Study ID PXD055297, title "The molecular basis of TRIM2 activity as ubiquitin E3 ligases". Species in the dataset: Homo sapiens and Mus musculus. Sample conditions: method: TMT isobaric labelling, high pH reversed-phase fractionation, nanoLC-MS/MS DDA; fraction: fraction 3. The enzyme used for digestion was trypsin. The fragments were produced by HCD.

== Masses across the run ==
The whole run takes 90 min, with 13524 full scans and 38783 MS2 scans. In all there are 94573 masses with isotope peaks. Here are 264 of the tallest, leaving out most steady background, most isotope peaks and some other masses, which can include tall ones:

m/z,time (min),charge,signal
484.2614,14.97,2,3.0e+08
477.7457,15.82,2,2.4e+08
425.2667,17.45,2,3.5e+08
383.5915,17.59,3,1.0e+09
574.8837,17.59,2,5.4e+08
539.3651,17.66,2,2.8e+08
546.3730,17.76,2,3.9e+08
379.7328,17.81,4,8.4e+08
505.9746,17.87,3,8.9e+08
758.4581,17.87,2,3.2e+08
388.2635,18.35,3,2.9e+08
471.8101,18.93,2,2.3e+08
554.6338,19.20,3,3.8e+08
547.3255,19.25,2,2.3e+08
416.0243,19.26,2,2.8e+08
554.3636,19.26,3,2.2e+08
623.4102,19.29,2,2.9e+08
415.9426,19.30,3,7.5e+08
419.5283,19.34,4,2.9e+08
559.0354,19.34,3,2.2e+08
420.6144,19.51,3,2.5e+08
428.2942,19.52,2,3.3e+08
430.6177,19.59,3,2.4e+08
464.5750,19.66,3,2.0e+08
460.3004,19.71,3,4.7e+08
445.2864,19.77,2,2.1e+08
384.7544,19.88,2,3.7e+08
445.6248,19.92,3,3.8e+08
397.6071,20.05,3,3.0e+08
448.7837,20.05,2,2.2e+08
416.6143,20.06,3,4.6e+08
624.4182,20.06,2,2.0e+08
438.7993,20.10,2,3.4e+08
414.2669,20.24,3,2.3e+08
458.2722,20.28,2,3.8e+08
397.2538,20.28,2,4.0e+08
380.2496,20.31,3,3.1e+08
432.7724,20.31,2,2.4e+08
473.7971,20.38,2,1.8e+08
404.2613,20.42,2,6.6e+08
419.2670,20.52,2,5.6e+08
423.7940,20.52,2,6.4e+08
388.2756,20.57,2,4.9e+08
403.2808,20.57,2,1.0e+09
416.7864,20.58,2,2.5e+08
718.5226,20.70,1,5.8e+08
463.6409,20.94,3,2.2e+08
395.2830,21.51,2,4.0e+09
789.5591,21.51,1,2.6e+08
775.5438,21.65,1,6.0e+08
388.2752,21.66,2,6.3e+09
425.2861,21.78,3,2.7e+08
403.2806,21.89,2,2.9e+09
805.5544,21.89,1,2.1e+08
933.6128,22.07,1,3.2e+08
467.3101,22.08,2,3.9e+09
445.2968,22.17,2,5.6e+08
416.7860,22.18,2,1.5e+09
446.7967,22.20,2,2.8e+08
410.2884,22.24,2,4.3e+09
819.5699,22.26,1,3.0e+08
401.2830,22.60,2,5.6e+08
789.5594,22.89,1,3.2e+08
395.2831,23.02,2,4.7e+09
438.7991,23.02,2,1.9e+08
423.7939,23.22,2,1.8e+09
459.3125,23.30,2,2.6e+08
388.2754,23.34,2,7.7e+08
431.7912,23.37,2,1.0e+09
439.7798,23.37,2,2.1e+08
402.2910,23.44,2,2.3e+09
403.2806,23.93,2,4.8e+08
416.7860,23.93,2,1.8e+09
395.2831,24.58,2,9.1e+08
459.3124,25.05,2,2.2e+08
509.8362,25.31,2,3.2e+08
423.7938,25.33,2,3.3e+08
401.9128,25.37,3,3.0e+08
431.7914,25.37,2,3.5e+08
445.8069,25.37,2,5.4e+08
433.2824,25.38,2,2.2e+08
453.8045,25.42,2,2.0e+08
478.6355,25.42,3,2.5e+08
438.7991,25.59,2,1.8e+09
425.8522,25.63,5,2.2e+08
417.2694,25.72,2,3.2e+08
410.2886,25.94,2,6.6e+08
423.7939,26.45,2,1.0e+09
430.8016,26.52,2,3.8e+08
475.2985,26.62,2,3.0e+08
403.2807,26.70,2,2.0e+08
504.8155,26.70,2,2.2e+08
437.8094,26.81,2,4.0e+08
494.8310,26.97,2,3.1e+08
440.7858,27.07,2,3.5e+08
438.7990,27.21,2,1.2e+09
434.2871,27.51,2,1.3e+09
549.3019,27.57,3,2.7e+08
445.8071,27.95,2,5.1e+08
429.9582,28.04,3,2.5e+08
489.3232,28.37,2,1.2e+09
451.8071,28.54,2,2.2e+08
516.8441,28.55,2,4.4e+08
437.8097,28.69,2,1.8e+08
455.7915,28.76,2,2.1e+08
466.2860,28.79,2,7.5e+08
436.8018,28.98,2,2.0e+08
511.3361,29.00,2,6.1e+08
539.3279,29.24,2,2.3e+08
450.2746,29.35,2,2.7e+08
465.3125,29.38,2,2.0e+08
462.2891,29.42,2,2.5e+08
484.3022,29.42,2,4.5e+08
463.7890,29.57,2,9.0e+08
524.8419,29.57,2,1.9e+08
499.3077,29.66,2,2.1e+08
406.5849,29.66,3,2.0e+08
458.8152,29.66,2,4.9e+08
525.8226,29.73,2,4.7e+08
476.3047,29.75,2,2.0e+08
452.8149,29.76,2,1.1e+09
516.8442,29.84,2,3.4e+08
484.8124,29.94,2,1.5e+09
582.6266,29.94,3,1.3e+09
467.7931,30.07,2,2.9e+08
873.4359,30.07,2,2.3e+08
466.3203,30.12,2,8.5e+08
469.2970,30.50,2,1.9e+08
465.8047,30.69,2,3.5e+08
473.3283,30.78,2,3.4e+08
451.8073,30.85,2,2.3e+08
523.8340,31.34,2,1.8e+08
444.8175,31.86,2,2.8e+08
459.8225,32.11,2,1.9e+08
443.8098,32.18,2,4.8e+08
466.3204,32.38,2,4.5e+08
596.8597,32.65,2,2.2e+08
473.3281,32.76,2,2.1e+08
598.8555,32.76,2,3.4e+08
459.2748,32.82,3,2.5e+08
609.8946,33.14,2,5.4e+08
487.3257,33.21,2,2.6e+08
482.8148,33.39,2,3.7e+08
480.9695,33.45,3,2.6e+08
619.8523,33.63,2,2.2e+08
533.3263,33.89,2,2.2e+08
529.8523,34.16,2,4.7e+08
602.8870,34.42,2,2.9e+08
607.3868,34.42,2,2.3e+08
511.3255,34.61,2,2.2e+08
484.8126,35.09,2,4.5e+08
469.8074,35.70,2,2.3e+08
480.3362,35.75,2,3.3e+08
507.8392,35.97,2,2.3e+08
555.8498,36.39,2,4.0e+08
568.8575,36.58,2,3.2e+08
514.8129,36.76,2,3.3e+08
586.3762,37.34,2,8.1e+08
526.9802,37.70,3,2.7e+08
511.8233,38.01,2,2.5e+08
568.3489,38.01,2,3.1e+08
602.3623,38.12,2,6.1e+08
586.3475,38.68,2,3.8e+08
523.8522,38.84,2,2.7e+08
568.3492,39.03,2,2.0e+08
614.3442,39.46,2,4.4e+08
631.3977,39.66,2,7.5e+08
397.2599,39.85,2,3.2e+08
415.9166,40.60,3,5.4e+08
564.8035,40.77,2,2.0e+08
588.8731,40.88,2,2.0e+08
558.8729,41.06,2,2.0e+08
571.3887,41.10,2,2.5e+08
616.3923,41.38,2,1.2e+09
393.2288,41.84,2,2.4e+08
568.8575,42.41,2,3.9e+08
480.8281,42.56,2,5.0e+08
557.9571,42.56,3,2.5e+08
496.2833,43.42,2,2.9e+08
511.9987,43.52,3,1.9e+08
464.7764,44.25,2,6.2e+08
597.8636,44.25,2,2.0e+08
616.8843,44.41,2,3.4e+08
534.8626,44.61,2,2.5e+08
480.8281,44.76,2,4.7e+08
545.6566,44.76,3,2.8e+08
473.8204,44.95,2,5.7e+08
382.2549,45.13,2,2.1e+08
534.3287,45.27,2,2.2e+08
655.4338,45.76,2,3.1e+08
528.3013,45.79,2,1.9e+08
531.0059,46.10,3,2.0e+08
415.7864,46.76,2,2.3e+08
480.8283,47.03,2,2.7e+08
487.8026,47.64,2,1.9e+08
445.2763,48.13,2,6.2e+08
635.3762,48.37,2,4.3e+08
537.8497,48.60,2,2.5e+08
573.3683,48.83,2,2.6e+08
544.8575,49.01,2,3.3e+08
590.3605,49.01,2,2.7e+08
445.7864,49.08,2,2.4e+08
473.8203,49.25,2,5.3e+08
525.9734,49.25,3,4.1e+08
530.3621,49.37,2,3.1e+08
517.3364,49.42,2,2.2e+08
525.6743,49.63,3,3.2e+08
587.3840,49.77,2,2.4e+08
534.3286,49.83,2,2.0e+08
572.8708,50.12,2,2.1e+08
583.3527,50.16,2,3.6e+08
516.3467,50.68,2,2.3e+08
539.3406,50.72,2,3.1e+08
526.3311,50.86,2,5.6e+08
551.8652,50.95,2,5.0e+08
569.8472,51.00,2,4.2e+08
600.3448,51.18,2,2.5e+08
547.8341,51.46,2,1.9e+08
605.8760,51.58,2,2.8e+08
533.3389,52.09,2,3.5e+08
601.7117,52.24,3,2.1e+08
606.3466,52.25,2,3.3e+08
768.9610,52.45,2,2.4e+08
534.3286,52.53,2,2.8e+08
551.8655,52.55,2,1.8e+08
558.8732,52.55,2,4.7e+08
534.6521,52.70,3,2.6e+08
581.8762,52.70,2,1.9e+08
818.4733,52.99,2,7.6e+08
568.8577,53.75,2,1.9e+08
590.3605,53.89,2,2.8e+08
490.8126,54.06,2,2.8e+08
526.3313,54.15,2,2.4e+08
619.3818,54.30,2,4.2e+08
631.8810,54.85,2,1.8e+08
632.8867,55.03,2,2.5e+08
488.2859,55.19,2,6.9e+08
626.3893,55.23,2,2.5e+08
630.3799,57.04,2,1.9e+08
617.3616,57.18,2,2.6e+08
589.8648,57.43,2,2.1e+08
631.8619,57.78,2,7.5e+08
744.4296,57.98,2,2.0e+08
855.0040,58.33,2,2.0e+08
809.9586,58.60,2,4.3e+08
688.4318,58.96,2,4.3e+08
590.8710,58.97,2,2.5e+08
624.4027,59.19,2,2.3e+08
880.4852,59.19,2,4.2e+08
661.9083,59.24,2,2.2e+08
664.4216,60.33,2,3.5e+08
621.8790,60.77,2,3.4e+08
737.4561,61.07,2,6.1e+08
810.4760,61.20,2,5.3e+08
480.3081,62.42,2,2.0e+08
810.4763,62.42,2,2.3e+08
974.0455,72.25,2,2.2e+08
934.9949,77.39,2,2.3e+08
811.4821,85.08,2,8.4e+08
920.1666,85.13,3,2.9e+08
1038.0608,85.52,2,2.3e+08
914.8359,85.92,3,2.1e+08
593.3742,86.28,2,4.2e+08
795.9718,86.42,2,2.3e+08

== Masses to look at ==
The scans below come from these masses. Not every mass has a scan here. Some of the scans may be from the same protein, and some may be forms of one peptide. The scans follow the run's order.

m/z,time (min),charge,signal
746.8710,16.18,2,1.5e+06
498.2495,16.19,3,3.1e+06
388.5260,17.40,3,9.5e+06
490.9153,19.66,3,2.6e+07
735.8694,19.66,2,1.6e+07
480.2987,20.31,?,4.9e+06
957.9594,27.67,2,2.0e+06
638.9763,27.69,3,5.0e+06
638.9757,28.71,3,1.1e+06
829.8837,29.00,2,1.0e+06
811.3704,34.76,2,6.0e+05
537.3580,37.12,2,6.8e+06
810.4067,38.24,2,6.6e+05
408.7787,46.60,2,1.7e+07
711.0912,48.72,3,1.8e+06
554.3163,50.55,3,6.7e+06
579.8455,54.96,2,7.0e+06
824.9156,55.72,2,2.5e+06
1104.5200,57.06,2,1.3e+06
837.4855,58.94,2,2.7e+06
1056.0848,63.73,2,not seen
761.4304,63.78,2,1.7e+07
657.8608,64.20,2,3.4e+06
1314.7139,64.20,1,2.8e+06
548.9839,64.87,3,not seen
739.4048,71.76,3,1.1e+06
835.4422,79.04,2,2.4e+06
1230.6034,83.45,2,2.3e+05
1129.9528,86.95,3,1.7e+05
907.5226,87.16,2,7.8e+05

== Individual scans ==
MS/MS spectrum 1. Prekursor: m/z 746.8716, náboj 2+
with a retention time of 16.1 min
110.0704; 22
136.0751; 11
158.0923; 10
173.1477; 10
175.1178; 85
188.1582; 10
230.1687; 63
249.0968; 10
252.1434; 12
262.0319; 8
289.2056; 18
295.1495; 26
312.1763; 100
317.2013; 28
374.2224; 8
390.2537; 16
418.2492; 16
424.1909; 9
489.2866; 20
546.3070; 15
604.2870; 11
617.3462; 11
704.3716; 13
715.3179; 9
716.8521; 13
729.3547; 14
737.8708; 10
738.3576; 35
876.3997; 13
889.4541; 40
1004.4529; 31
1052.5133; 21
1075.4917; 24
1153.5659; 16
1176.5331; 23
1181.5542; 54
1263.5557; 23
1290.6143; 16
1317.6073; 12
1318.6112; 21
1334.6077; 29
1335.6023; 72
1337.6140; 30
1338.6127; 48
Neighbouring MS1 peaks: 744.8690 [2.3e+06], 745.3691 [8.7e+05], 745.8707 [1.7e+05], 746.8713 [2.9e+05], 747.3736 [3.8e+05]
Peak identities: 175.1178 y1, 312.1763 y2, 604.2870 y4, 876.3997 y8, 1004.4529 y10, 1075.4917 y11, 1176.5331 y12, 317.2013 b1, 418.2492 b2, 489.2866 b3, 546.3070 b4, 617.3462 b5, 704.3716 b6, 889.4541 b9, 1052.5133 b10, 1181.5542 b11, 1318.6112 b12, 158.0923 y1-NH3, 295.1495 y2-NH3, 424.1909 y3-NH3, 715.3179 y6-NH3, 289.2056 a1, 390.2537 a2, 1153.5659 a11, 737.8708 p-H2O^2, 738.3576 p-NH3^2, 110.0704 immonium H, 136.0751 immonium Y, 230.1687 tag ion
Proposed sequence: (tmt)-STAGASGGAYEHR
Est. probability: 99%
Other candidates: none

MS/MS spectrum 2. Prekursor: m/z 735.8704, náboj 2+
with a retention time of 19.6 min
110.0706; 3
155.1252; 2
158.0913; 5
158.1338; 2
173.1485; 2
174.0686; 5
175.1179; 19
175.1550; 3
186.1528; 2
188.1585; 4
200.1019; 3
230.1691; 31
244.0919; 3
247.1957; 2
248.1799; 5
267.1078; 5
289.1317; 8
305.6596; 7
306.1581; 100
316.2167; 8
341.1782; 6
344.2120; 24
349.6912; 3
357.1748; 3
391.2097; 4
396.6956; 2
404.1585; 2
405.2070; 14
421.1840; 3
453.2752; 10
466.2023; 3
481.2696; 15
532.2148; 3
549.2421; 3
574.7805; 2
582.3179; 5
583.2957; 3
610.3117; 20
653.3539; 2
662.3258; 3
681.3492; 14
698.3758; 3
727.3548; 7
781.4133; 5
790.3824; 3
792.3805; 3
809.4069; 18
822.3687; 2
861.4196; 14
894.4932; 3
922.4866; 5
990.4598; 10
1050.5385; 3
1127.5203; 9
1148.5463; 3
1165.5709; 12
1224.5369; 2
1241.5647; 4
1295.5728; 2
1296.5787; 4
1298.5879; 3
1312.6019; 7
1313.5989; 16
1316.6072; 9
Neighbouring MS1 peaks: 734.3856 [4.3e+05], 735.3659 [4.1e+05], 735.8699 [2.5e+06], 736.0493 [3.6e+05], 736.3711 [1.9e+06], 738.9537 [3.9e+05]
Peak identities: 175.1179 y1, 306.1581 y2, 421.1840 y3, 549.2421 y4, 662.3258 y5, 790.3824 y6, 861.4196 y7, 990.4598 y8, 1127.5203 y9, 344.2120 b1, 481.2696 b2, 610.3117 b3, 681.3492 b4, 809.4069 b5, 405.2070 b5^2, 922.4866 b6, 1050.5385 b7, 1165.5709 b8, 583.2957 b8^2, 158.0913 y1-NH3, 289.1317 y2-NH3, 404.1585 y3-NH3, 532.2148 y4-NH3, 792.3805 b5-NH3, 396.6956 b5-NH3^2, 1148.5463 b8-NH3, 574.7805 b8-NH3^2, 316.2167 a1, 453.2752 a2, 582.3179 a3, 653.3539 a4, 781.4133 a5, 894.4932 a6, 727.3548 p-NH3^2, 200.1019 AQ internal, 244.0919 QD internal, 267.1078 HE internal, 357.1748 IQD internal, 466.2023 HEAQ internal, 110.0706 immonium H, 230.1691 tag ion
Proposed sequence: (tmt)-NHEAQIQDMR
Est. probability: 99%
Other candidates: none

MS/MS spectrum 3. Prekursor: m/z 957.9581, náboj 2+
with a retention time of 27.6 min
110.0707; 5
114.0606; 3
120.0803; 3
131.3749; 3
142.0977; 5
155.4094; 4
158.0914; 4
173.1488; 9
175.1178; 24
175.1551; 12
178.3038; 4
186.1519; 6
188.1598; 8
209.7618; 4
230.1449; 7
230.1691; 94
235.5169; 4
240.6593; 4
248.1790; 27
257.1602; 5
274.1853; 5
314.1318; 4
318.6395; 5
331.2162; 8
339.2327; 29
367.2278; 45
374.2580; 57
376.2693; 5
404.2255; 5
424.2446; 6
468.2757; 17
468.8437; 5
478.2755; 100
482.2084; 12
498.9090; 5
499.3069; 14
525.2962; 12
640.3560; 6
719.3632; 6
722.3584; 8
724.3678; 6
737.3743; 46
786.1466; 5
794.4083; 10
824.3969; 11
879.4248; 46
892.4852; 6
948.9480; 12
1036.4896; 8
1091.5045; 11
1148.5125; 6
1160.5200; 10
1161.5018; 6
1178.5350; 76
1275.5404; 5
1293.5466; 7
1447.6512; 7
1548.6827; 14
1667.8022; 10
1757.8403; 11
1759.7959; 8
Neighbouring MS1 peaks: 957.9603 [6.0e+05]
Peak identities: 175.1178 y1, 274.1853 y2, 478.2755 y4, 879.4248 y8, 1091.5045 y10, 1178.5350 y11, 1293.5466 y12, 1447.6512 y14, 1548.6827 y15, 367.2278 b1, 468.2757 b2, 525.2962 b3, 737.3743 b5, 824.3969 b6, 1036.4896 b8, 158.0914 y1-NH3, 257.1602 y2-NH3, 404.2255 y3-NH3, 1160.5200 y11-H2O, 1161.5018 y11-NH3, 1275.5404 y12-H2O, 719.3632 b5-H2O, 339.2327 a1, 948.9480 p-H2O^2, 314.1318 PDT internal, 110.0707 immonium H, 120.0803 immonium F, 230.1691 tag ion
Proposed sequence: (tmt)-HTGPN(deam)SPDTANDGFVR
Est. probability: 99%
Other candidates: none

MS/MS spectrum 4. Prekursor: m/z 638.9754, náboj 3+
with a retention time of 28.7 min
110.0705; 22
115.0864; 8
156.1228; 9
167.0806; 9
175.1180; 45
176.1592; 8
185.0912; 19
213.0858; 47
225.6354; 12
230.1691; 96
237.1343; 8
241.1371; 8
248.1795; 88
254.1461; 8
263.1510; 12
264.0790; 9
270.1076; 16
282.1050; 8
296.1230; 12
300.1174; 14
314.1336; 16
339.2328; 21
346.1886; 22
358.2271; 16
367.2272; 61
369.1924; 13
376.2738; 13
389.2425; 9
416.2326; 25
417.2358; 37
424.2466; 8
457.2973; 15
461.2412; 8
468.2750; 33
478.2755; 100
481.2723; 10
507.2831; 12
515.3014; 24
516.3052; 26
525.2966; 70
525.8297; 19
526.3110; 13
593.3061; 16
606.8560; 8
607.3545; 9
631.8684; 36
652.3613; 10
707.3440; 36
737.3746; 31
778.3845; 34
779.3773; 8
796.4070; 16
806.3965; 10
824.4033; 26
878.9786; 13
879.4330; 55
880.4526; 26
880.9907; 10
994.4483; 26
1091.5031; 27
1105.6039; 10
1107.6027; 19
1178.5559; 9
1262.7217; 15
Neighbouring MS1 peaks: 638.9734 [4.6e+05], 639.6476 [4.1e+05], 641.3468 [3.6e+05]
The same neutral mass as scan 3, in a different charge state. Shared peaks include that scan's b3, b5, b6, y1, y4, y8, y10 and y11.
Peak identities: 175.1180 y1, 478.2755 y4, 593.3061 y5, 707.3440 y6, 778.3845 y7, 879.4330 y8, 994.4483 y9, 1091.5031 y10, 1178.5559 y11, 367.2272 b1, 468.2750 b2, 525.2966 b3, 263.1510 b3^2, 737.3746 b5, 369.1924 b5^2, 824.4033 b6, 461.2412 b7^2, 225.6354 b2-H2O^2, 507.2831 b3-H2O, 254.1461 b3-H2O^2, 806.3965 b6-H2O, 339.2328 a1, 796.4070 a6, 167.0806 SP-H2O internal, 185.0912 SP internal, 213.0858 PN(deam) internal, 270.1076 GPN(deam) internal, 282.1050 PN(deam)S-H2O internal, 296.1230 PDT-H2O internal, 300.1174 PN(deam)S internal, 314.1336 PDT internal, 110.0705 immonium H, 230.1691 tag ion
Proposed sequence: (tmt)-HTGPN(deam)SPDTANDGFVR
Est. probability: 98%
Other candidates: none

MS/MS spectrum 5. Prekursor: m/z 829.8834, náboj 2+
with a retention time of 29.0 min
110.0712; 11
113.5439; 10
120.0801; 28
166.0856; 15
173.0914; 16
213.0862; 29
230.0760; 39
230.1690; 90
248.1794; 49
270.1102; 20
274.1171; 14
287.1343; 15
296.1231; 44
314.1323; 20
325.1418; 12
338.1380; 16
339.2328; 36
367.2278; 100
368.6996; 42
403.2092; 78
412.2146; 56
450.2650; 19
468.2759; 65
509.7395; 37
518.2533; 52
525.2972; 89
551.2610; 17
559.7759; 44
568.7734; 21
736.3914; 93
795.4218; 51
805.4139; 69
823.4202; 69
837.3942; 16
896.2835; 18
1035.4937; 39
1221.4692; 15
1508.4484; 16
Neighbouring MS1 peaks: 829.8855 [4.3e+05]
Against scan 3, the neutral mass is about 256.15 Da lighter. Shared peaks include that scan's b1, b2 and b3.
Peak identities: 166.0856 y1, 338.1380 y3, 367.2278 b1, 468.2759 b2, 525.2972 b3, 736.3914 b5, 823.4202 b6, 1035.4937 b8, 518.2533 b8^2, 568.7734 b9^2, 450.2650 b2-H2O, 805.4139 b6-H2O, 509.7395 b8-NH3^2, 559.7759 b9-H2O^2, 339.2328 a1, 173.0914 TA internal, 213.0862 PD internal, 230.0760 ND internal, 287.1343 TAN internal, 296.1231 PDT-H2O internal, 314.1323 PDT internal, 110.0712 immonium H, 120.0801 immonium F, 230.1690 tag ion
Proposed sequence: (tmt)-HTGPNSPDTANDGF
Est. probability: 99%
Other candidates: none

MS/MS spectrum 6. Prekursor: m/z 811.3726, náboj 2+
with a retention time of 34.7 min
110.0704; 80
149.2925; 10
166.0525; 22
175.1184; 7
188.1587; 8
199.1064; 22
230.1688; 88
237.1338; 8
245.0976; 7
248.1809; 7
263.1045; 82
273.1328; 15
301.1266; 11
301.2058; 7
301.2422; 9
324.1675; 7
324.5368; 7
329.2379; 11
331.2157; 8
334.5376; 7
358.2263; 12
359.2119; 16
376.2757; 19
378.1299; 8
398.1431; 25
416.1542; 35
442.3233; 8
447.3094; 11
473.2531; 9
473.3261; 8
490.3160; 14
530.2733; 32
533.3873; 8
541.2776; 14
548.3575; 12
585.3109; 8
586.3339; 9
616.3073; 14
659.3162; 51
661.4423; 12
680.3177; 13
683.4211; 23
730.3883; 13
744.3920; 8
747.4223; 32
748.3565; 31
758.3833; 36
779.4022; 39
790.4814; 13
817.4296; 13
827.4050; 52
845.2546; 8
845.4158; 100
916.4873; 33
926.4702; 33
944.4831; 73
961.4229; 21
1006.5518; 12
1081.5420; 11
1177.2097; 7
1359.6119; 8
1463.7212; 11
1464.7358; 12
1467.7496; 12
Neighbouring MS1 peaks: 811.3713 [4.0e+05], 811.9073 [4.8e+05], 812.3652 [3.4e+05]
Peak identities: 166.0525 y1, 263.1045 y2, 378.1299 y3, 358.2263 b1, 530.2733 b3, 659.3162 b4, 758.3833 b5, 845.4158 b6, 944.4831 b7, 1081.5420 b8, 541.2776 b8^2, 680.3177 b10^2, 199.1064 y2-CH4SO, 827.4050 b6-H2O, 926.4702 b7-H2O, 730.3883 a5, 916.4873 a7, 237.1338 VH internal, 273.1328 HY-CO internal, 301.1266 HY internal, 324.1675 SVH internal, 416.1542 HYD internal, 110.0704 immonium H, 230.1688 tag ion
Proposed sequence: (tmt)-QGDEVSVHYDPM(ox)
Est. probability: 98%
Other candidates: none

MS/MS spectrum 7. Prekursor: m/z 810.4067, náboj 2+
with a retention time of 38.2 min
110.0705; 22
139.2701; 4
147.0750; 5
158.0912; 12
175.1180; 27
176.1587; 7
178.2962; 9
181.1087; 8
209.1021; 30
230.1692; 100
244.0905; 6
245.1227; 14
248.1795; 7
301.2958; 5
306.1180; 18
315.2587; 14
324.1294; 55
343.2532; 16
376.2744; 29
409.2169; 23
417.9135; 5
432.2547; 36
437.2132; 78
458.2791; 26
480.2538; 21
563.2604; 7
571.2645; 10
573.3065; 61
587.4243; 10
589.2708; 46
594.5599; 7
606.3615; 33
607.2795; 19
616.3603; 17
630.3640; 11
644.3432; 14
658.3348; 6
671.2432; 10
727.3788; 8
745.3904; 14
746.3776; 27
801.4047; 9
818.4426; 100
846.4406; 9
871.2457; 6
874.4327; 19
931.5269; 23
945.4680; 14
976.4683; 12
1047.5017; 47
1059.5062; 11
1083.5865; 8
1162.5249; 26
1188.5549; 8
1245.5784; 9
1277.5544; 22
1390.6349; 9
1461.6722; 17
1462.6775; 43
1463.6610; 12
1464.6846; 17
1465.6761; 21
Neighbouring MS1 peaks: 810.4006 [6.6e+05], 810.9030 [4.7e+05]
Peak identities: 175.1180 y1, 432.2547 y4, 746.3776 y7, 976.4683 y9, 1047.5017 y10, 1162.5249 y11, 1277.5544 y12, 343.2532 b1, 458.2791 b2, 573.3065 b3, 644.3432 b4, 745.3904 b5, 874.4327 b6, 945.4680 b7, 1059.5062 b8, 1188.5549 b9, 1245.5784 b10, 158.0912 y1-NH3, 245.1227 y2-NH3, 727.3788 b5-H2O, 315.2587 a1, 846.4406 a6, 801.4047 p-H2O^2, 230.1692 tag ion
Proposed sequence: (tmt)-LDDATEANEGLSR
Est. probability: 99%
Other candidates: none

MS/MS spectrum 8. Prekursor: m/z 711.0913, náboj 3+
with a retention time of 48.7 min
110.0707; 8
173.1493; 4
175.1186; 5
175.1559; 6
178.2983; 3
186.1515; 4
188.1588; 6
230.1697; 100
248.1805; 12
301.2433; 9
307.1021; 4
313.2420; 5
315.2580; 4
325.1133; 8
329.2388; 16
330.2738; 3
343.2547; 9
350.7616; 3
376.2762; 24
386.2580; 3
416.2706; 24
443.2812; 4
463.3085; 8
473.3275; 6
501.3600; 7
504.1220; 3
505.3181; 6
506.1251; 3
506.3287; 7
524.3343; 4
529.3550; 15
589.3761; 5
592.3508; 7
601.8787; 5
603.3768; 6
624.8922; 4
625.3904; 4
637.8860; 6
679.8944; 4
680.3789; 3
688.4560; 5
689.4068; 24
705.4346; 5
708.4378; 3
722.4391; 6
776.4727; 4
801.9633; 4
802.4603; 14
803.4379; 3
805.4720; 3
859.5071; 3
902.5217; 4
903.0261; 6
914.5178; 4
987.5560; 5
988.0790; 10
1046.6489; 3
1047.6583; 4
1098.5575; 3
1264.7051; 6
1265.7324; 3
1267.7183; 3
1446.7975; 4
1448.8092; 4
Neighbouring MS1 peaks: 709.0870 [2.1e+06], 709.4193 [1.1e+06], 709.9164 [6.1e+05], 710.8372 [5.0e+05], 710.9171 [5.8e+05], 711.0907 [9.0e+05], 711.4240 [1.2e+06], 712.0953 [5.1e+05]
Peak identities: 376.2762 y1, 505.3181 y2, 592.3508 y3, 689.4068 y4, 601.8787 y7^2, 801.9633 y11^2, 329.2388 b1, 416.2706 b2, 529.3550 b3, 805.4720 b12-NH3^2, 301.2433 a1, 501.3600 a3, 230.1697 tag ion
Proposed sequence: (tmt)-VSLPSSEGVK(tmt)PSEK(tmt)
Est. probability: 99%
Other candidates: none

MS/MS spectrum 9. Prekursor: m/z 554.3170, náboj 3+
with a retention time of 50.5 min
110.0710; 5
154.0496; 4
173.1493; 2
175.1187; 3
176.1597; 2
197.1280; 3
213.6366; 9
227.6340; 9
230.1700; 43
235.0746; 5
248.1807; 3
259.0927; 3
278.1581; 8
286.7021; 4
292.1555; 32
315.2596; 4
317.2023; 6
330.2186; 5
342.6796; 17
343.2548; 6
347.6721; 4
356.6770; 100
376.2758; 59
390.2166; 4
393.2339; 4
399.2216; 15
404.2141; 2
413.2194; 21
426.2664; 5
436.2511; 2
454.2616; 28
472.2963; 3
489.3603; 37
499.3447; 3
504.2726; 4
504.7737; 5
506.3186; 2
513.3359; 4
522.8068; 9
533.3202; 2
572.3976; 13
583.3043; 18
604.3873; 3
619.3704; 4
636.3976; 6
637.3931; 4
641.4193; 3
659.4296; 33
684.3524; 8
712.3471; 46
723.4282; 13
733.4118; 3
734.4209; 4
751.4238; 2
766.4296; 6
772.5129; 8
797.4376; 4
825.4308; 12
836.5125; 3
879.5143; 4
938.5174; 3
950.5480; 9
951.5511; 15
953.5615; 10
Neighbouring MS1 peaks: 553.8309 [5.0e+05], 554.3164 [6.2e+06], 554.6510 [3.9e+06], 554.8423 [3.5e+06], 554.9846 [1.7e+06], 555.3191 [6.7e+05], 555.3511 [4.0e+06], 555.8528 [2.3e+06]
Peak identities: 376.2758 y1, 489.3603 y2, 636.3976 y3, 723.4282 y4, 836.5125 y5, 317.2023 b1, 454.2616 b2, 227.6340 b2^2, 583.3043 b3, 292.1555 b3^2, 712.3471 b4, 356.6770 b4^2, 825.4308 b5, 413.2194 b5^2, 938.5174 b6, 572.3976 y3-CH4SO, 619.3704 y3-NH3, 659.4296 y4-CH4SO, 772.5129 y5-CH4SO, 436.2511 b2-H2O, 347.6721 b4-H2O^2, 404.2141 b5-H2O^2, 504.2726 b7-H2O^2, 426.2664 a2, 684.3524 a4, 797.4376 a5, 235.0746 SM(ox) internal, 259.0927 EE internal, 110.0710 immonium H, 230.1700 tag ion, 504.7737 b7-H2O^2 M+1
Proposed sequence: (tmt)-SHEEILSM(ox)LK(tmt)
Est. probability: 99%
Other candidates: none

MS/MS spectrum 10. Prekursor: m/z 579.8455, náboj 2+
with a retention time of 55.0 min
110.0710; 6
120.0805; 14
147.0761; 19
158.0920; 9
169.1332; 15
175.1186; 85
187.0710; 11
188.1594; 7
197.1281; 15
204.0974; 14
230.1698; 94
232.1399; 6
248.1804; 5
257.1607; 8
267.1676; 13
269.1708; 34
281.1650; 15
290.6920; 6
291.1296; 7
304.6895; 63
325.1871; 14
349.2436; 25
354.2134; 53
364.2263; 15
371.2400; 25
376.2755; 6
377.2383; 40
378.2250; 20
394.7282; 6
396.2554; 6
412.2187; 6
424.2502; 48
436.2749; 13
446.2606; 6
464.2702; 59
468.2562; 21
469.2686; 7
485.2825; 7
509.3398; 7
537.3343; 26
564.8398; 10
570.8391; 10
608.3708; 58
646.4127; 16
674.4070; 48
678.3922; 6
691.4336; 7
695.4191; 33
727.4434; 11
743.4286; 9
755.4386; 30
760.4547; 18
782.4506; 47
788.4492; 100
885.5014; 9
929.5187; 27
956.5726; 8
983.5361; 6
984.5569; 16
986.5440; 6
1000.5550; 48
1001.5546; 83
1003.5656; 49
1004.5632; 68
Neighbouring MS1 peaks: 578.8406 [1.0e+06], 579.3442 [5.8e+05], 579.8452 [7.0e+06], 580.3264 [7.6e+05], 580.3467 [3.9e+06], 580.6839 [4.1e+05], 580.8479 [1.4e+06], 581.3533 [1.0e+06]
Peak identities: 175.1186 y1, 371.2400 y3, 485.2825 y4, 695.4191 y6, 782.4506 y7, 377.2383 b1, 464.2702 b2, 674.4070 b4, 788.4492 b5, 885.5014 b6, 158.0920 y1-NH3, 257.1607 y2-NH3, 354.2134 y3-NH3, 468.2562 y4-NH3, 678.3922 y6-NH3, 446.2606 b2-H2O, 349.2436 a1, 436.2749 a2, 646.4127 a4, 760.4547 a5, 570.8391 p-H2O^2, 169.1332 PV-CO internal, 197.1281 PV internal, 325.1871 PLN internal, 412.2187 SPLN internal, 120.0805 immonium F, 230.1698 tag ion
Proposed sequence: (tmt)-FSPLNPVR
Est. probability: 99%
Other candidates: none

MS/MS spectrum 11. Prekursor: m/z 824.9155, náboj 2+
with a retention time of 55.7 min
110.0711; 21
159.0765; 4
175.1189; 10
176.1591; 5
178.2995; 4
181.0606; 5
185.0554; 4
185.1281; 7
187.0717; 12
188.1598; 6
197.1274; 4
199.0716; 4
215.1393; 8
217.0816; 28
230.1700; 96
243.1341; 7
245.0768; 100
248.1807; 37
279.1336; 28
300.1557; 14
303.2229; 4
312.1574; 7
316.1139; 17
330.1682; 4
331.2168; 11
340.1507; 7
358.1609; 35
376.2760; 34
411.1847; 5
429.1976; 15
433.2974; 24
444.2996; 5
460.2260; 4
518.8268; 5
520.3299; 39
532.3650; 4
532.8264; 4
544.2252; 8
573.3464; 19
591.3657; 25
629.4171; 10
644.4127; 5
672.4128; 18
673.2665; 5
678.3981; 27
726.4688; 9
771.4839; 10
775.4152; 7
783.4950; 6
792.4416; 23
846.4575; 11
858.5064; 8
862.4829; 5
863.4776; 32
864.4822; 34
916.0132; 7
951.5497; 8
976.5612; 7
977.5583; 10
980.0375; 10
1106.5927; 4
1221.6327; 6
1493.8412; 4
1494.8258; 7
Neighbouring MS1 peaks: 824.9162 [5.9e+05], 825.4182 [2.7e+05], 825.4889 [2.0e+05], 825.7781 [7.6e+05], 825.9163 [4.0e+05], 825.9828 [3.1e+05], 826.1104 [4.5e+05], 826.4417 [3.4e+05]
Peak identities: 376.2760 y1, 433.2974 y2, 520.3299 y3, 591.3657 y4, 678.3981 y5, 792.4416 y6, 863.4776 y7, 976.5612 y8, 245.0768 b2, 358.1609 b3, 429.1976 b4, 544.2252 b5, 673.2665 b6, 775.4152 y6-NH3, 846.4575 y7-NH3, 340.1507 b3-H2O, 411.1847 b4-H2O, 217.0816 a2, 330.1682 a3, 159.0765 SA internal, 185.1281 LA internal, 187.0717 AD internal, 215.1393 EL-CO internal, 243.1341 EL internal, 300.1557 LAD internal, 316.1139 ADE internal, 230.1700 tag ion, 864.4822 y7 M+1
Proposed sequence: DELADEIANSASGK(tmt)
Est. probability: 99%
Other candidates: none

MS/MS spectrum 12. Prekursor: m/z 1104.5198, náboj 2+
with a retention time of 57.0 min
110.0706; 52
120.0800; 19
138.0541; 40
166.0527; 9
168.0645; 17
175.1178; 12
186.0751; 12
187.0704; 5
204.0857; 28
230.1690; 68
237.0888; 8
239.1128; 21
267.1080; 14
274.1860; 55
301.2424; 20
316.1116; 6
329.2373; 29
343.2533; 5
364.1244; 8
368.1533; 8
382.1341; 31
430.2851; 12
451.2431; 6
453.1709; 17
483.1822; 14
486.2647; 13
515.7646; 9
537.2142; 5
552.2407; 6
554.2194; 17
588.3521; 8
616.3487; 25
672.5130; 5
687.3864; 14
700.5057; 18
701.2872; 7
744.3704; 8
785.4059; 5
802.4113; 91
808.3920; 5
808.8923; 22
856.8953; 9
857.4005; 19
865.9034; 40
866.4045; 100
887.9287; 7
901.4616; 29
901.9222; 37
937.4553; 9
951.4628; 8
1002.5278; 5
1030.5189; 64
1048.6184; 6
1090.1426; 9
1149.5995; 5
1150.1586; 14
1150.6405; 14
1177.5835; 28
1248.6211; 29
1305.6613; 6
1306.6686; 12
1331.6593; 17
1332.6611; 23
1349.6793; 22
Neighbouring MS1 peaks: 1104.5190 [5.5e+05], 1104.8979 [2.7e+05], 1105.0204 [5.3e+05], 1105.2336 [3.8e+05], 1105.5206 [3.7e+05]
Peak identities: 166.0527 y1, 237.0888 y2, 329.2373 b1, 430.2851 b2, 616.3487 b4, 687.3864 b5, 802.4113 b6, 1030.5189 b8, 1177.5835 b9, 1248.6211 b10, 1349.6793 b11, 808.3920 b13^2, 865.9034 b14^2, 1331.6593 b11-H2O, 856.8953 b14-H2O^2, 301.2424 a1, 588.3521 a4, 1002.5278 a8, 1149.5995 a9, 316.1116 EAD internal, 364.1244 HED-H2O internal, 368.1533 THE internal, 382.1341 HED internal, 453.1709 HEDA internal, 483.1822 THED internal, 110.0706 immonium H, 120.0800 immonium F, 230.1690 tag ion, 1332.6611 b11-H2O M+1
Proposed sequence: (tmt)-VTGEADVEFATHEDAVAAM(ox)
Est. probability: 99%
Other candidates: none

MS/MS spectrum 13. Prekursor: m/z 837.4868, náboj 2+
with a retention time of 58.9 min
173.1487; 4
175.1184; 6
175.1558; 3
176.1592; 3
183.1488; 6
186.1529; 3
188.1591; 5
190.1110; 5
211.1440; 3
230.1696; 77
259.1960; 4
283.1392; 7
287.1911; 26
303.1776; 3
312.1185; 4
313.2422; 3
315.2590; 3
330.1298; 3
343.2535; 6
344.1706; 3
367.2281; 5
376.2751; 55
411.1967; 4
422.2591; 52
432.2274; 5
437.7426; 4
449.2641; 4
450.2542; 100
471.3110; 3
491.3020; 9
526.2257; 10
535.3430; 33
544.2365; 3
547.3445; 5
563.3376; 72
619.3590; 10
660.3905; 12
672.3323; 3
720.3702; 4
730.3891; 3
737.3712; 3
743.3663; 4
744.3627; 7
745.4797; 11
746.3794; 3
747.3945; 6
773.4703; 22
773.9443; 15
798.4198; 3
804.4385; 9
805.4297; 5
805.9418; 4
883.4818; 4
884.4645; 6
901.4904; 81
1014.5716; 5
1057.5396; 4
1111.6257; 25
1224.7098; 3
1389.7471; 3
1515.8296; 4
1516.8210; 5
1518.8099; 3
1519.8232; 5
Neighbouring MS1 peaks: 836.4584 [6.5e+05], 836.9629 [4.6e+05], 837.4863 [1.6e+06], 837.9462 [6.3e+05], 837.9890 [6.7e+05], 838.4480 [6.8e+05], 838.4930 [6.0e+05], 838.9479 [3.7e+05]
Peak identities: 376.2751 y1, 491.3020 y2, 619.3590 y3, 804.4385 y5, 901.4904 y6, 1014.5716 y7, 1111.6257 y8, 1224.7098 y9, 287.1911 b1, 450.2542 b2, 563.3376 b3, 660.3905 b4, 773.4703 b5, 730.3891 y4-NH3, 883.4818 y6-H2O, 884.4645 y6-NH3, 259.1960 a1, 422.2591 a2, 535.3430 a3, 745.4797 a5, 183.1488 IP-CO internal, 211.1440 IP internal, 283.1392 PGQ internal, 411.1967 PGQQ internal, 526.2257 PGQQD internal, 230.1696 tag ion
Proposed sequence: (tmt)-GYIPIPGQQDK(tmt)
Est. probability: 99%
Other candidates: none

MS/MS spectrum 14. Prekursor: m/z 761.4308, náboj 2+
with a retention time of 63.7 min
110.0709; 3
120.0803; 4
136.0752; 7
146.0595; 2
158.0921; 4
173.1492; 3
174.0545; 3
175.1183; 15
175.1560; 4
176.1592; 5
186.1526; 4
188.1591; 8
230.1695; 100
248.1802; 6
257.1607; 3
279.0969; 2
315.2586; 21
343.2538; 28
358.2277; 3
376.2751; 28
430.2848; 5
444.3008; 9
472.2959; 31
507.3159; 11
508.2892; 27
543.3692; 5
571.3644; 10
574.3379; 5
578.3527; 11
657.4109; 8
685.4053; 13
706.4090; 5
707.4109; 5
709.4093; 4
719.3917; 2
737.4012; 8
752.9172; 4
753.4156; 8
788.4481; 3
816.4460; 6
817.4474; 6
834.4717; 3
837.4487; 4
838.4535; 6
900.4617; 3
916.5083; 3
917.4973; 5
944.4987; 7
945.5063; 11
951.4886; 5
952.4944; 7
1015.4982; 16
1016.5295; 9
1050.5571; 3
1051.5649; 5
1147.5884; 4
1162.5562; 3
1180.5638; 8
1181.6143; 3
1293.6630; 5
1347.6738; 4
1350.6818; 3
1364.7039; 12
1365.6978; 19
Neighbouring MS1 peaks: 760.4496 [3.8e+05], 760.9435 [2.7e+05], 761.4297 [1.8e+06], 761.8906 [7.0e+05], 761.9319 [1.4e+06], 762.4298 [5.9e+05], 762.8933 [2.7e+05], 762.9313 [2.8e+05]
Peak identities: 376.2751 y1, 507.3159 y2, 578.3527 y3, 706.4090 y4, 837.4487 y5, 951.4886 y6, 1050.5571 y7, 343.2538 b1, 472.2959 b2, 571.3644 b3, 685.4053 b4, 816.4460 b5, 944.4987 b6, 315.2586 a1, 444.3008 a2, 543.3692 a3, 657.4109 a4, 788.4481 a5, 916.5083 a6, 752.9172 p-NH3^2, 230.1695 tag ion, 753.4156 p-NH3^2 M+1, 817.4474 b5 M+1
Proposed sequence: (tmt)-LEVNMQAMK(tmt)
Est. probability: 99%
Other candidates: none
Apparently also in the isolation window: (tmt)-LSSGYYDFSVR, charge 2, m/z 761.89; its peaks: 175.1183 y1, 430.2848 b2, 508.2892 y4, 574.3379 b4, 737.4012 b5, 900.4617 b6, 1162.5562 b8

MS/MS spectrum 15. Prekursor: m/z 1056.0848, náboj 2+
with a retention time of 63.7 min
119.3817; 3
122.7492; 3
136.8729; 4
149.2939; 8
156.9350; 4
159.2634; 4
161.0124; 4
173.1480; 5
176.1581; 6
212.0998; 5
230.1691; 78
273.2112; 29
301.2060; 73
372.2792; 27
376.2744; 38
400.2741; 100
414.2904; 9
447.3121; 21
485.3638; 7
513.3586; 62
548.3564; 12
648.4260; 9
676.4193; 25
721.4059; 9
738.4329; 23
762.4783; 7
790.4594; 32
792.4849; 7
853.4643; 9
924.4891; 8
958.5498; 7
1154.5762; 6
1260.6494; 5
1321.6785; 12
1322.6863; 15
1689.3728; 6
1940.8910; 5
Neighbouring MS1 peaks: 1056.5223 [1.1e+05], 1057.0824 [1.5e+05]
Peak identities: 376.2744 y1, 447.3121 y2, 548.3564 y3, 738.4329 y4, 853.4643 y5, 924.4891 y6, 1321.6785 y10, 301.2060 b1, 400.2741 b2, 513.3586 b3, 676.4193 b4, 790.4594 b5, 958.5498 b7, 721.4059 y4-NH3, 273.2112 a1, 372.2792 a2, 485.3638 a3, 648.4260 a4, 212.0998 NP internal, 230.1691 tag ion, 1322.6863 y10 M+1
Proposed sequence: (tmt)-AVIYNPATQADW(kyn)TAK(tmt)
Est. probability: 90%
Other candidates: none

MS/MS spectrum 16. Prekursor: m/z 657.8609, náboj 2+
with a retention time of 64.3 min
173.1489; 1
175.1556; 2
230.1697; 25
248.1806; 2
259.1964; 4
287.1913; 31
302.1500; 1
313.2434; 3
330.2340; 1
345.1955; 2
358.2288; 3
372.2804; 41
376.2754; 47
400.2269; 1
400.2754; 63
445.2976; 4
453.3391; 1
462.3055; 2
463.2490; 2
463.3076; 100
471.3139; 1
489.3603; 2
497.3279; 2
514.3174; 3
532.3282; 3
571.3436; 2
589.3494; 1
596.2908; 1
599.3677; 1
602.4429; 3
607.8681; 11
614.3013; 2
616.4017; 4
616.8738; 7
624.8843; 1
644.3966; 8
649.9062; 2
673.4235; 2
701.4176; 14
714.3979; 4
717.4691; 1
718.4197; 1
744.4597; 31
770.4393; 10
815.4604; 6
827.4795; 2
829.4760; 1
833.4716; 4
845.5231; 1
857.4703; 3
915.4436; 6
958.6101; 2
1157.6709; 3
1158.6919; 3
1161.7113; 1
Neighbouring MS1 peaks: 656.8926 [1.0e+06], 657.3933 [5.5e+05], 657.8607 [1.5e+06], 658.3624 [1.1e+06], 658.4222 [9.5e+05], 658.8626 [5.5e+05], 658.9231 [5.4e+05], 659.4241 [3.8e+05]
Peak identities: 376.2754 y1, 463.3076 y2, 614.3013 y3, 915.4436 y6, 287.1913 b1, 400.2754 b2, 497.3279 b3, 644.3966 b4, 701.4176 b5, 445.2976 y2-H2O, 596.2908 y3-H2O, 259.1964 a1, 372.2804 a2, 616.4017 a4, 673.4235 a5, 302.1500 PFG internal, 230.1697 tag ion
Proposed sequence: (tmt)-GLPFGC(triox)SK(tmt)
Est. probability: 90%
Other candidates: none

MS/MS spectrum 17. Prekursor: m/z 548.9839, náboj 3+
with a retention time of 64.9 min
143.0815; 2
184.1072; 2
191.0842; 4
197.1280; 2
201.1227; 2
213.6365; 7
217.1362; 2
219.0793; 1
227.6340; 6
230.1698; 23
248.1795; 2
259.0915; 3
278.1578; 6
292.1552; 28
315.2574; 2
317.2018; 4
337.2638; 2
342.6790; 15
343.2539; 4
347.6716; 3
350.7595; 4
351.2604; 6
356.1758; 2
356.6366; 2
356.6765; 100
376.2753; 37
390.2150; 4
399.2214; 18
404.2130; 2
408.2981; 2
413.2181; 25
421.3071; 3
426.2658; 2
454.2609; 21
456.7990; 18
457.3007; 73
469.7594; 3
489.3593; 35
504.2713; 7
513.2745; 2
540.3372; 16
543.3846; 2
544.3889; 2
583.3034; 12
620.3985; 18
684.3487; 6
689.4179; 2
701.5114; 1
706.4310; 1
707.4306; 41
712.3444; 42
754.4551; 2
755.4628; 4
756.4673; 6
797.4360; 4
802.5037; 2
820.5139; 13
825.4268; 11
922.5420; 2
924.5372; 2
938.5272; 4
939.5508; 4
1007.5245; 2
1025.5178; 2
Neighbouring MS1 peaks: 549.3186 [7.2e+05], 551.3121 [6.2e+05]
Relative to scan 9, the neutral mass is about 16.00 Da lighter. Shared peaks include that scan's b3, b3^2, b4, b4^2, b5, b5^2, y1 and y2. Shifted by that mass: scan 9's y3 to 620.3985, y4 to 707.4306, y5 to 820.5139.
Peak identities: 376.2753 y1, 489.3593 y2, 620.3985 y3, 707.4306 y4, 820.5139 y5, 317.2018 b1, 454.2609 b2, 227.6340 b2^2, 583.3034 b3, 292.1552 b3^2, 712.3444 b4, 356.6765 b4^2, 825.4268 b5, 413.2181 b5^2, 469.7594 b6^2, 513.2745 b7^2, 689.4179 y4-H2O, 802.5037 y5-H2O, 347.6716 b4-H2O^2, 404.2130 b5-H2O^2, 504.2713 b7-H2O^2, 426.2658 a2, 684.3487 a4, 797.4360 a5, 191.0842 SM-CO internal, 201.1227 LS internal, 219.0793 SM internal, 259.0915 EE internal, 230.1698 tag ion
Proposed sequence: (tmt)-SHEEILSMLK(tmt)
Est. probability: 99%
Other candidates: none

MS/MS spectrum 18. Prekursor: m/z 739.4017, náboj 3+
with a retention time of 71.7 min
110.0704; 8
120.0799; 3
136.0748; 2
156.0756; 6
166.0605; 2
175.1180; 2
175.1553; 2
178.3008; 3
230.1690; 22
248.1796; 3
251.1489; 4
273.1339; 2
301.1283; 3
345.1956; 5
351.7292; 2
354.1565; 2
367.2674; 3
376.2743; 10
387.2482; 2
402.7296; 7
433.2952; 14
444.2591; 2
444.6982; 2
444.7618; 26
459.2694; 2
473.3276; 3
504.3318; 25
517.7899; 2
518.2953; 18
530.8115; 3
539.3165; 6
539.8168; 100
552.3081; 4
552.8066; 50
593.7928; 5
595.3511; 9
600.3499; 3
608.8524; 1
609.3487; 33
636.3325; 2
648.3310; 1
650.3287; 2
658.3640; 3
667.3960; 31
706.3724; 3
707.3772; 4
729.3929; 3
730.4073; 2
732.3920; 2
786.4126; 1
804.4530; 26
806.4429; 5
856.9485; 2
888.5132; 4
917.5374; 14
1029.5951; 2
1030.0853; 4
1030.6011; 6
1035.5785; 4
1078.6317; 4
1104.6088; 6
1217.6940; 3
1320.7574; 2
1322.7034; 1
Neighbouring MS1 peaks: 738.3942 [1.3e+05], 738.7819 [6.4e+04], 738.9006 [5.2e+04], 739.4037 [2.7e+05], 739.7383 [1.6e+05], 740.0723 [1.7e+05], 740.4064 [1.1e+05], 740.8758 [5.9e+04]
Peak identities: 376.2743 y1, 433.2952 y2, 504.3318 y3, 667.3960 y4, 804.4530 y5, 402.7296 y5^2, 917.5374 y6, 459.2694 y6^2, 345.1956 b1, 351.7292 b2^2, 387.2482 b3^2, 888.5132 b4, 444.7618 b4^2, 1035.5785 b5, 518.2953 b5^2, 593.7928 b6^2, 650.3287 b7^2, 110.0704 immonium H, 120.0799 immonium F, 136.0748 immonium Y, 230.1690 tag ion
Proposed sequence: (tmt)-DK(tmt)ADFC(triox)IIHYAGK(tmt)
Est. probability: 90%
Other candidates: none

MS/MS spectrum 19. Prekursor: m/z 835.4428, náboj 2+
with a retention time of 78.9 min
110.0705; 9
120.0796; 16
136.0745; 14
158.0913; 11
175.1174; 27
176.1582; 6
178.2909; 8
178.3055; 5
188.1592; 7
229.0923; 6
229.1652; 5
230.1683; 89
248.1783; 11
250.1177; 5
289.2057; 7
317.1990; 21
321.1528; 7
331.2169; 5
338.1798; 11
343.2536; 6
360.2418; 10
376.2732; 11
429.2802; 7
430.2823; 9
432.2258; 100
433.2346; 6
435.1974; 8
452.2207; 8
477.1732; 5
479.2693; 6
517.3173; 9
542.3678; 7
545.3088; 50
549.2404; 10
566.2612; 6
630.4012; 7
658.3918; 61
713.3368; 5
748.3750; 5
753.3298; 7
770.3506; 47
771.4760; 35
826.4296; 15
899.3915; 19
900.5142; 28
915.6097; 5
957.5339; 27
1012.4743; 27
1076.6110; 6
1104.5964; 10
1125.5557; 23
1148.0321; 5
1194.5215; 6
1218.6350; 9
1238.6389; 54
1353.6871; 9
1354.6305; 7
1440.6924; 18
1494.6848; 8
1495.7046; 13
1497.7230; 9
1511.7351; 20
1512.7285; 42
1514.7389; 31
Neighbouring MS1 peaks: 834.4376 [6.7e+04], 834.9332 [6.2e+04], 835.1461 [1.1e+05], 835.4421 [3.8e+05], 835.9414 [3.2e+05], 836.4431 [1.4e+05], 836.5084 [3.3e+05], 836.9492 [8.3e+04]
Peak identities: 175.1174 y1, 338.1798 y2, 452.2207 y3, 566.2612 y4, 713.3368 y5, 770.3506 y6, 899.3915 y7, 1012.4743 y8, 1125.5557 y9, 1238.6389 y10, 317.1990 b1, 432.2258 b2, 545.3088 b3, 658.3918 b4, 771.4760 b5, 900.5142 b6, 957.5339 b7, 1104.5964 b8, 1218.6350 b9, 158.0913 y1-NH3, 321.1528 y2-NH3, 435.1974 y3-NH3, 549.2404 y4-NH3, 753.3298 y6-NH3, 289.2057 a1, 517.3173 a3, 1076.6110 a8, 826.4296 p-H2O^2, 229.0923 NN internal, 120.0796 immonium F, 136.0745 immonium Y, 230.1683 tag ion
Proposed sequence: (tmt)-SDLLLEGFNNYR
Est. probability: 99%
Other candidates: none

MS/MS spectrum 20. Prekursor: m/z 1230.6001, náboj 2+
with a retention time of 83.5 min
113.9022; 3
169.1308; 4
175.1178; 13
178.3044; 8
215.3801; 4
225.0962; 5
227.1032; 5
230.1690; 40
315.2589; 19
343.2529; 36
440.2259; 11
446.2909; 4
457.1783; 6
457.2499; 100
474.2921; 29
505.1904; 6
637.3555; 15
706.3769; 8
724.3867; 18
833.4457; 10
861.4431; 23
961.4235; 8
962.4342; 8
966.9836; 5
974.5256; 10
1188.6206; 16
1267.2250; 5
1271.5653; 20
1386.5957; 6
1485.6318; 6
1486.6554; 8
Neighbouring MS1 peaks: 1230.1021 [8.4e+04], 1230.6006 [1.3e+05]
Peak identities: 175.1178 y1, 457.2499 y4, 961.4235 y8, 1271.5653 y10, 1386.5957 y11, 343.2529 b1, 474.2921 b2, 637.3555 b3, 724.3867 b4, 861.4431 b5, 974.5256 b6, 1188.6206 b8, 440.2259 y4-NH3, 706.3769 b4-H2O, 315.2589 a1, 833.4457 a5, 225.0962 SH internal, 227.1032 PE internal, 505.1904 PEYD internal, 230.1690 tag ion, 962.4342 y8 M+1
Proposed sequence: (tmt)-IMYSHLVDYFPEYDGPQR isolated at M+1
Est. probability: 99%
Other candidates: none

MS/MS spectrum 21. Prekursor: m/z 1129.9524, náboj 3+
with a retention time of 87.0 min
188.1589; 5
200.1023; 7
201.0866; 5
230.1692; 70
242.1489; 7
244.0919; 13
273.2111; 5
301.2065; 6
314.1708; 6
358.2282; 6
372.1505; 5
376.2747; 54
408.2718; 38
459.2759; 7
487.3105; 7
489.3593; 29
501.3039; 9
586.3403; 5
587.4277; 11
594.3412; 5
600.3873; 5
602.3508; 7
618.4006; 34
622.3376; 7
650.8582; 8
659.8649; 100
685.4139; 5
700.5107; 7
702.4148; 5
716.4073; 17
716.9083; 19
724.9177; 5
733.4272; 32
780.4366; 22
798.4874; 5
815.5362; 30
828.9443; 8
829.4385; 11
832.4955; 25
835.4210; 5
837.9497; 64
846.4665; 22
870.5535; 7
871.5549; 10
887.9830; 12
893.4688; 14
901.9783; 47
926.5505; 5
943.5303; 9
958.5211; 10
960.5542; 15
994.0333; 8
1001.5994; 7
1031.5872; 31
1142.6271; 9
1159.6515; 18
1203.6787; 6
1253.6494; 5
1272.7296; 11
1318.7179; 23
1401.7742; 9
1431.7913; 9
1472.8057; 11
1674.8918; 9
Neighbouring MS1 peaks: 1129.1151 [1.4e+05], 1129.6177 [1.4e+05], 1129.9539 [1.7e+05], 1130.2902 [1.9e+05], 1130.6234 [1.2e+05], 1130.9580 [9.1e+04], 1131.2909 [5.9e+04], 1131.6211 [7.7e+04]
Peak identities: 376.2747 y1, 489.3593 y2, 618.4006 y3, 733.4272 y4, 832.4955 y5, 960.5542 y6, 1031.5872 y7, 1159.6515 y8, 1272.7296 y9, 1401.7742 y10, 1472.8057 y11, 587.4277 b1, 700.5107 b2, 815.5362 b3, 408.2718 b3^2, 1001.5994 b5, 501.3039 b5^2, 602.3508 b7^2, 1318.7179 b8, 659.8649 b8^2, 716.4073 b9^2, 780.4366 b10^2, 1674.8918 b11, 837.9497 b11^2, 901.9783 b12^2, 958.5211 b13^2, 994.0333 b14^2, 600.3873 y3-H2O, 943.5303 y6-NH3, 1142.6271 y8-NH3, 650.8582 b8-H2O^2, 828.9443 b11-H2O^2, 829.4385 b11-NH3^2, 893.4688 b12-NH3^2, 200.1023 QA internal, 201.0866 AE internal, 242.1489 LQ internal, 244.0919 QD internal, 314.1708 IAE internal, 372.1505 QDQ internal, 230.1692 tag ion, 716.9083 b9^2 M+1
Proposed sequence: (tmt)-K(tmt)LDGETTDLQDQIAELQAQVDELK(tmt)
Est. probability: 99%
Other candidates: none

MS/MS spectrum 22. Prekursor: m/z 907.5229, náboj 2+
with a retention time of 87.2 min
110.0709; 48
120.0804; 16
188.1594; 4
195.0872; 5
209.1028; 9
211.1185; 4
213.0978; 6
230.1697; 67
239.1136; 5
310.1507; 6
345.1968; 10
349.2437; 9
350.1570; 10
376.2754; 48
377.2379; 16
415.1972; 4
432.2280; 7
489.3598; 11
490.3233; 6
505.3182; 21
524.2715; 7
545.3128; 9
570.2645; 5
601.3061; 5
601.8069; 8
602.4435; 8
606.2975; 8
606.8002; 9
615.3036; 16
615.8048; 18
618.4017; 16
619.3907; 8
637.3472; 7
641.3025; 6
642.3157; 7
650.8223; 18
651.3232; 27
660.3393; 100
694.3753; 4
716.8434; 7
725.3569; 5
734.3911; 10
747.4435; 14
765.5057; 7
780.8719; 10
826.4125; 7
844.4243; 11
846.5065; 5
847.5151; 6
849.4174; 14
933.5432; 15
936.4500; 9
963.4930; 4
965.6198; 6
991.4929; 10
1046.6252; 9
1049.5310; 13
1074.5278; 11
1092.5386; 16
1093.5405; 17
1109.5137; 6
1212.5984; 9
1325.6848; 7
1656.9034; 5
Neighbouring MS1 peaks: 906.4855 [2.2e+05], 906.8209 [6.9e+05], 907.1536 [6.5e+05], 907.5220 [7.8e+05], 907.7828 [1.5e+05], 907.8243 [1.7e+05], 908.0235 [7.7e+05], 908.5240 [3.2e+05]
Peak identities: 376.2754 y1, 489.3598 y2, 602.4435 y3, 765.5057 y4, 965.6198 y6, 377.2379 b1, 490.3233 b2, 734.3911 b4, 849.4174 b5, 936.4500 b6, 1049.5310 b7, 1212.5984 b8, 1325.6848 b9, 349.2437 a1, 120.0804 immonium F, 230.1697 tag ion
Proposed sequence: (tmt)-FLEDDSLYLLK(tmt)
Est. probability: 99%
Other candidates: none
Apparently also in the isolation window: (tmt)-DSLDPSFTHAMQLLSVEIEK(tmt), charge 3, m/z 906.82; its peaks: 432.2280 b2, 505.3182 y2, 545.3128 b3, 618.4017 y3, 660.3393 b4, 747.4435 y4, 844.4243 b6, 846.5065 y5, 933.5432 y6, 991.4929 b7, 1046.6252 y7, 1092.5386 b8

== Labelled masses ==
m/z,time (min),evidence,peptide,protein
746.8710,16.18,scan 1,(tmt)-STAGASGGAYEHR,Hnrnph1
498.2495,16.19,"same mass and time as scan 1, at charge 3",(tmt)-STAGASGGAYEHR,Hnrnph1
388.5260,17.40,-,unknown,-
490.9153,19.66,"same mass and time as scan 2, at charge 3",(tmt)-NHEAQIQDMR,Myh10
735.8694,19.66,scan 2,(tmt)-NHEAQIQDMR,Myh10
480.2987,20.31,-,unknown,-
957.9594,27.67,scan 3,(tmt)-HTGPN(deam)SPDTANDGFVR,Hnrnph1 (or a close relative)
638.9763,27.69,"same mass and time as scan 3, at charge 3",(tmt)-HTGPN(deam)SPDTANDGFVR,Hnrnph1 (or a close relative)
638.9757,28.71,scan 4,(tmt)-HTGPN(deam)SPDTANDGFVR,Hnrnph1 (or a close relative)
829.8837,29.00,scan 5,(tmt)-HTGPNSPDTANDGF,Hnrnph1 (or a close relative)
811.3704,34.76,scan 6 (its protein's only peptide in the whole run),(tmt)-QGDEVSVHYDPM(ox),Mccc1 (rests on one peptide)
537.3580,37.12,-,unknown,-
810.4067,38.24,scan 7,(tmt)-LDDATEANEGLSR,Myh10
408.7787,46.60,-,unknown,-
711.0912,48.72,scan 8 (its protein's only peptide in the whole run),(tmt)-VSLPSSEGVK(tmt)PSEK(tmt),Trps1 (rests on one peptide)
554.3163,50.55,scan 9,(tmt)-SHEEILSM(ox)LK(tmt),Myh10
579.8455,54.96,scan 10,(tmt)-FSPLNPVR,Hnrnph1 (or a close relative)
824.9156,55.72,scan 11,DELADEIANSASGK(tmt),Myh10
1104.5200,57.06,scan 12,(tmt)-VTGEADVEFATHEDAVAAM(ox),Hnrnph1 (or a close relative)
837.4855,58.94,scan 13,(tmt)-GYIPIPGQQDK(tmt),Myh10
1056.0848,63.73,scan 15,(tmt)-AVIYNPATQADW(kyn)TAK(tmt),Myh10
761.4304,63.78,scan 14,(tmt)-LEVNMQAMK(tmt),Myh10
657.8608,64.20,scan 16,(tmt)-GLPFGC(triox)SK(tmt),Hnrnph1 (or a close relative)
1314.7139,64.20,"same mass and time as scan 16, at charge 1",(tmt)-GLPFGC(triox)SK(tmt),Hnrnph1 (or a close relative)
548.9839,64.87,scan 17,(tmt)-SHEEILSMLK(tmt),Myh10
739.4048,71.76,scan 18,(tmt)-DK(tmt)ADFC(triox)IIHYAGK(tmt),Myh10 (or a close relative)
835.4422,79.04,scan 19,(tmt)-SDLLLEGFNNYR,Myh10
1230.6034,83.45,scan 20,(tmt)-IMYSHLVDYFPEYDGPQR isolated at M+1,Gnaq
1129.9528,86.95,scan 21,(tmt)-K(tmt)LDGETTDLQDQIAELQAQVDELK(tmt),Myh10
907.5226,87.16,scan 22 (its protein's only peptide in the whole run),(tmt)-FLEDDSLYLLK(tmt),Pgap3 (rests on one peptide)

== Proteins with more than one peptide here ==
- Scans 1, 3, 4, 5, 10, 12 and 16: 6 peptides of Heterogeneous nuclear ribonucleoprotein H (Hnrnph1, O35737). These scans cover residues 99-114, 117-124, 309-316, 327-345 and 363-375 of its 449 residues. 5 of the peptides could also come from a close relative.
- Scans 2, 7, 9, 11, 13, 14, 15, 17, 18, 19 and 21: 10 peptides of Myosin-10 (Myh10, Q61879). These scans cover residues 19-33, 297-308, 313-323, 339-348, 571-583, 1059-1082, 1189-1198, 1565-1573, 1711-1724 and 1907-1919 of its 1976 residues. 1 of the peptides could also come from a close relative.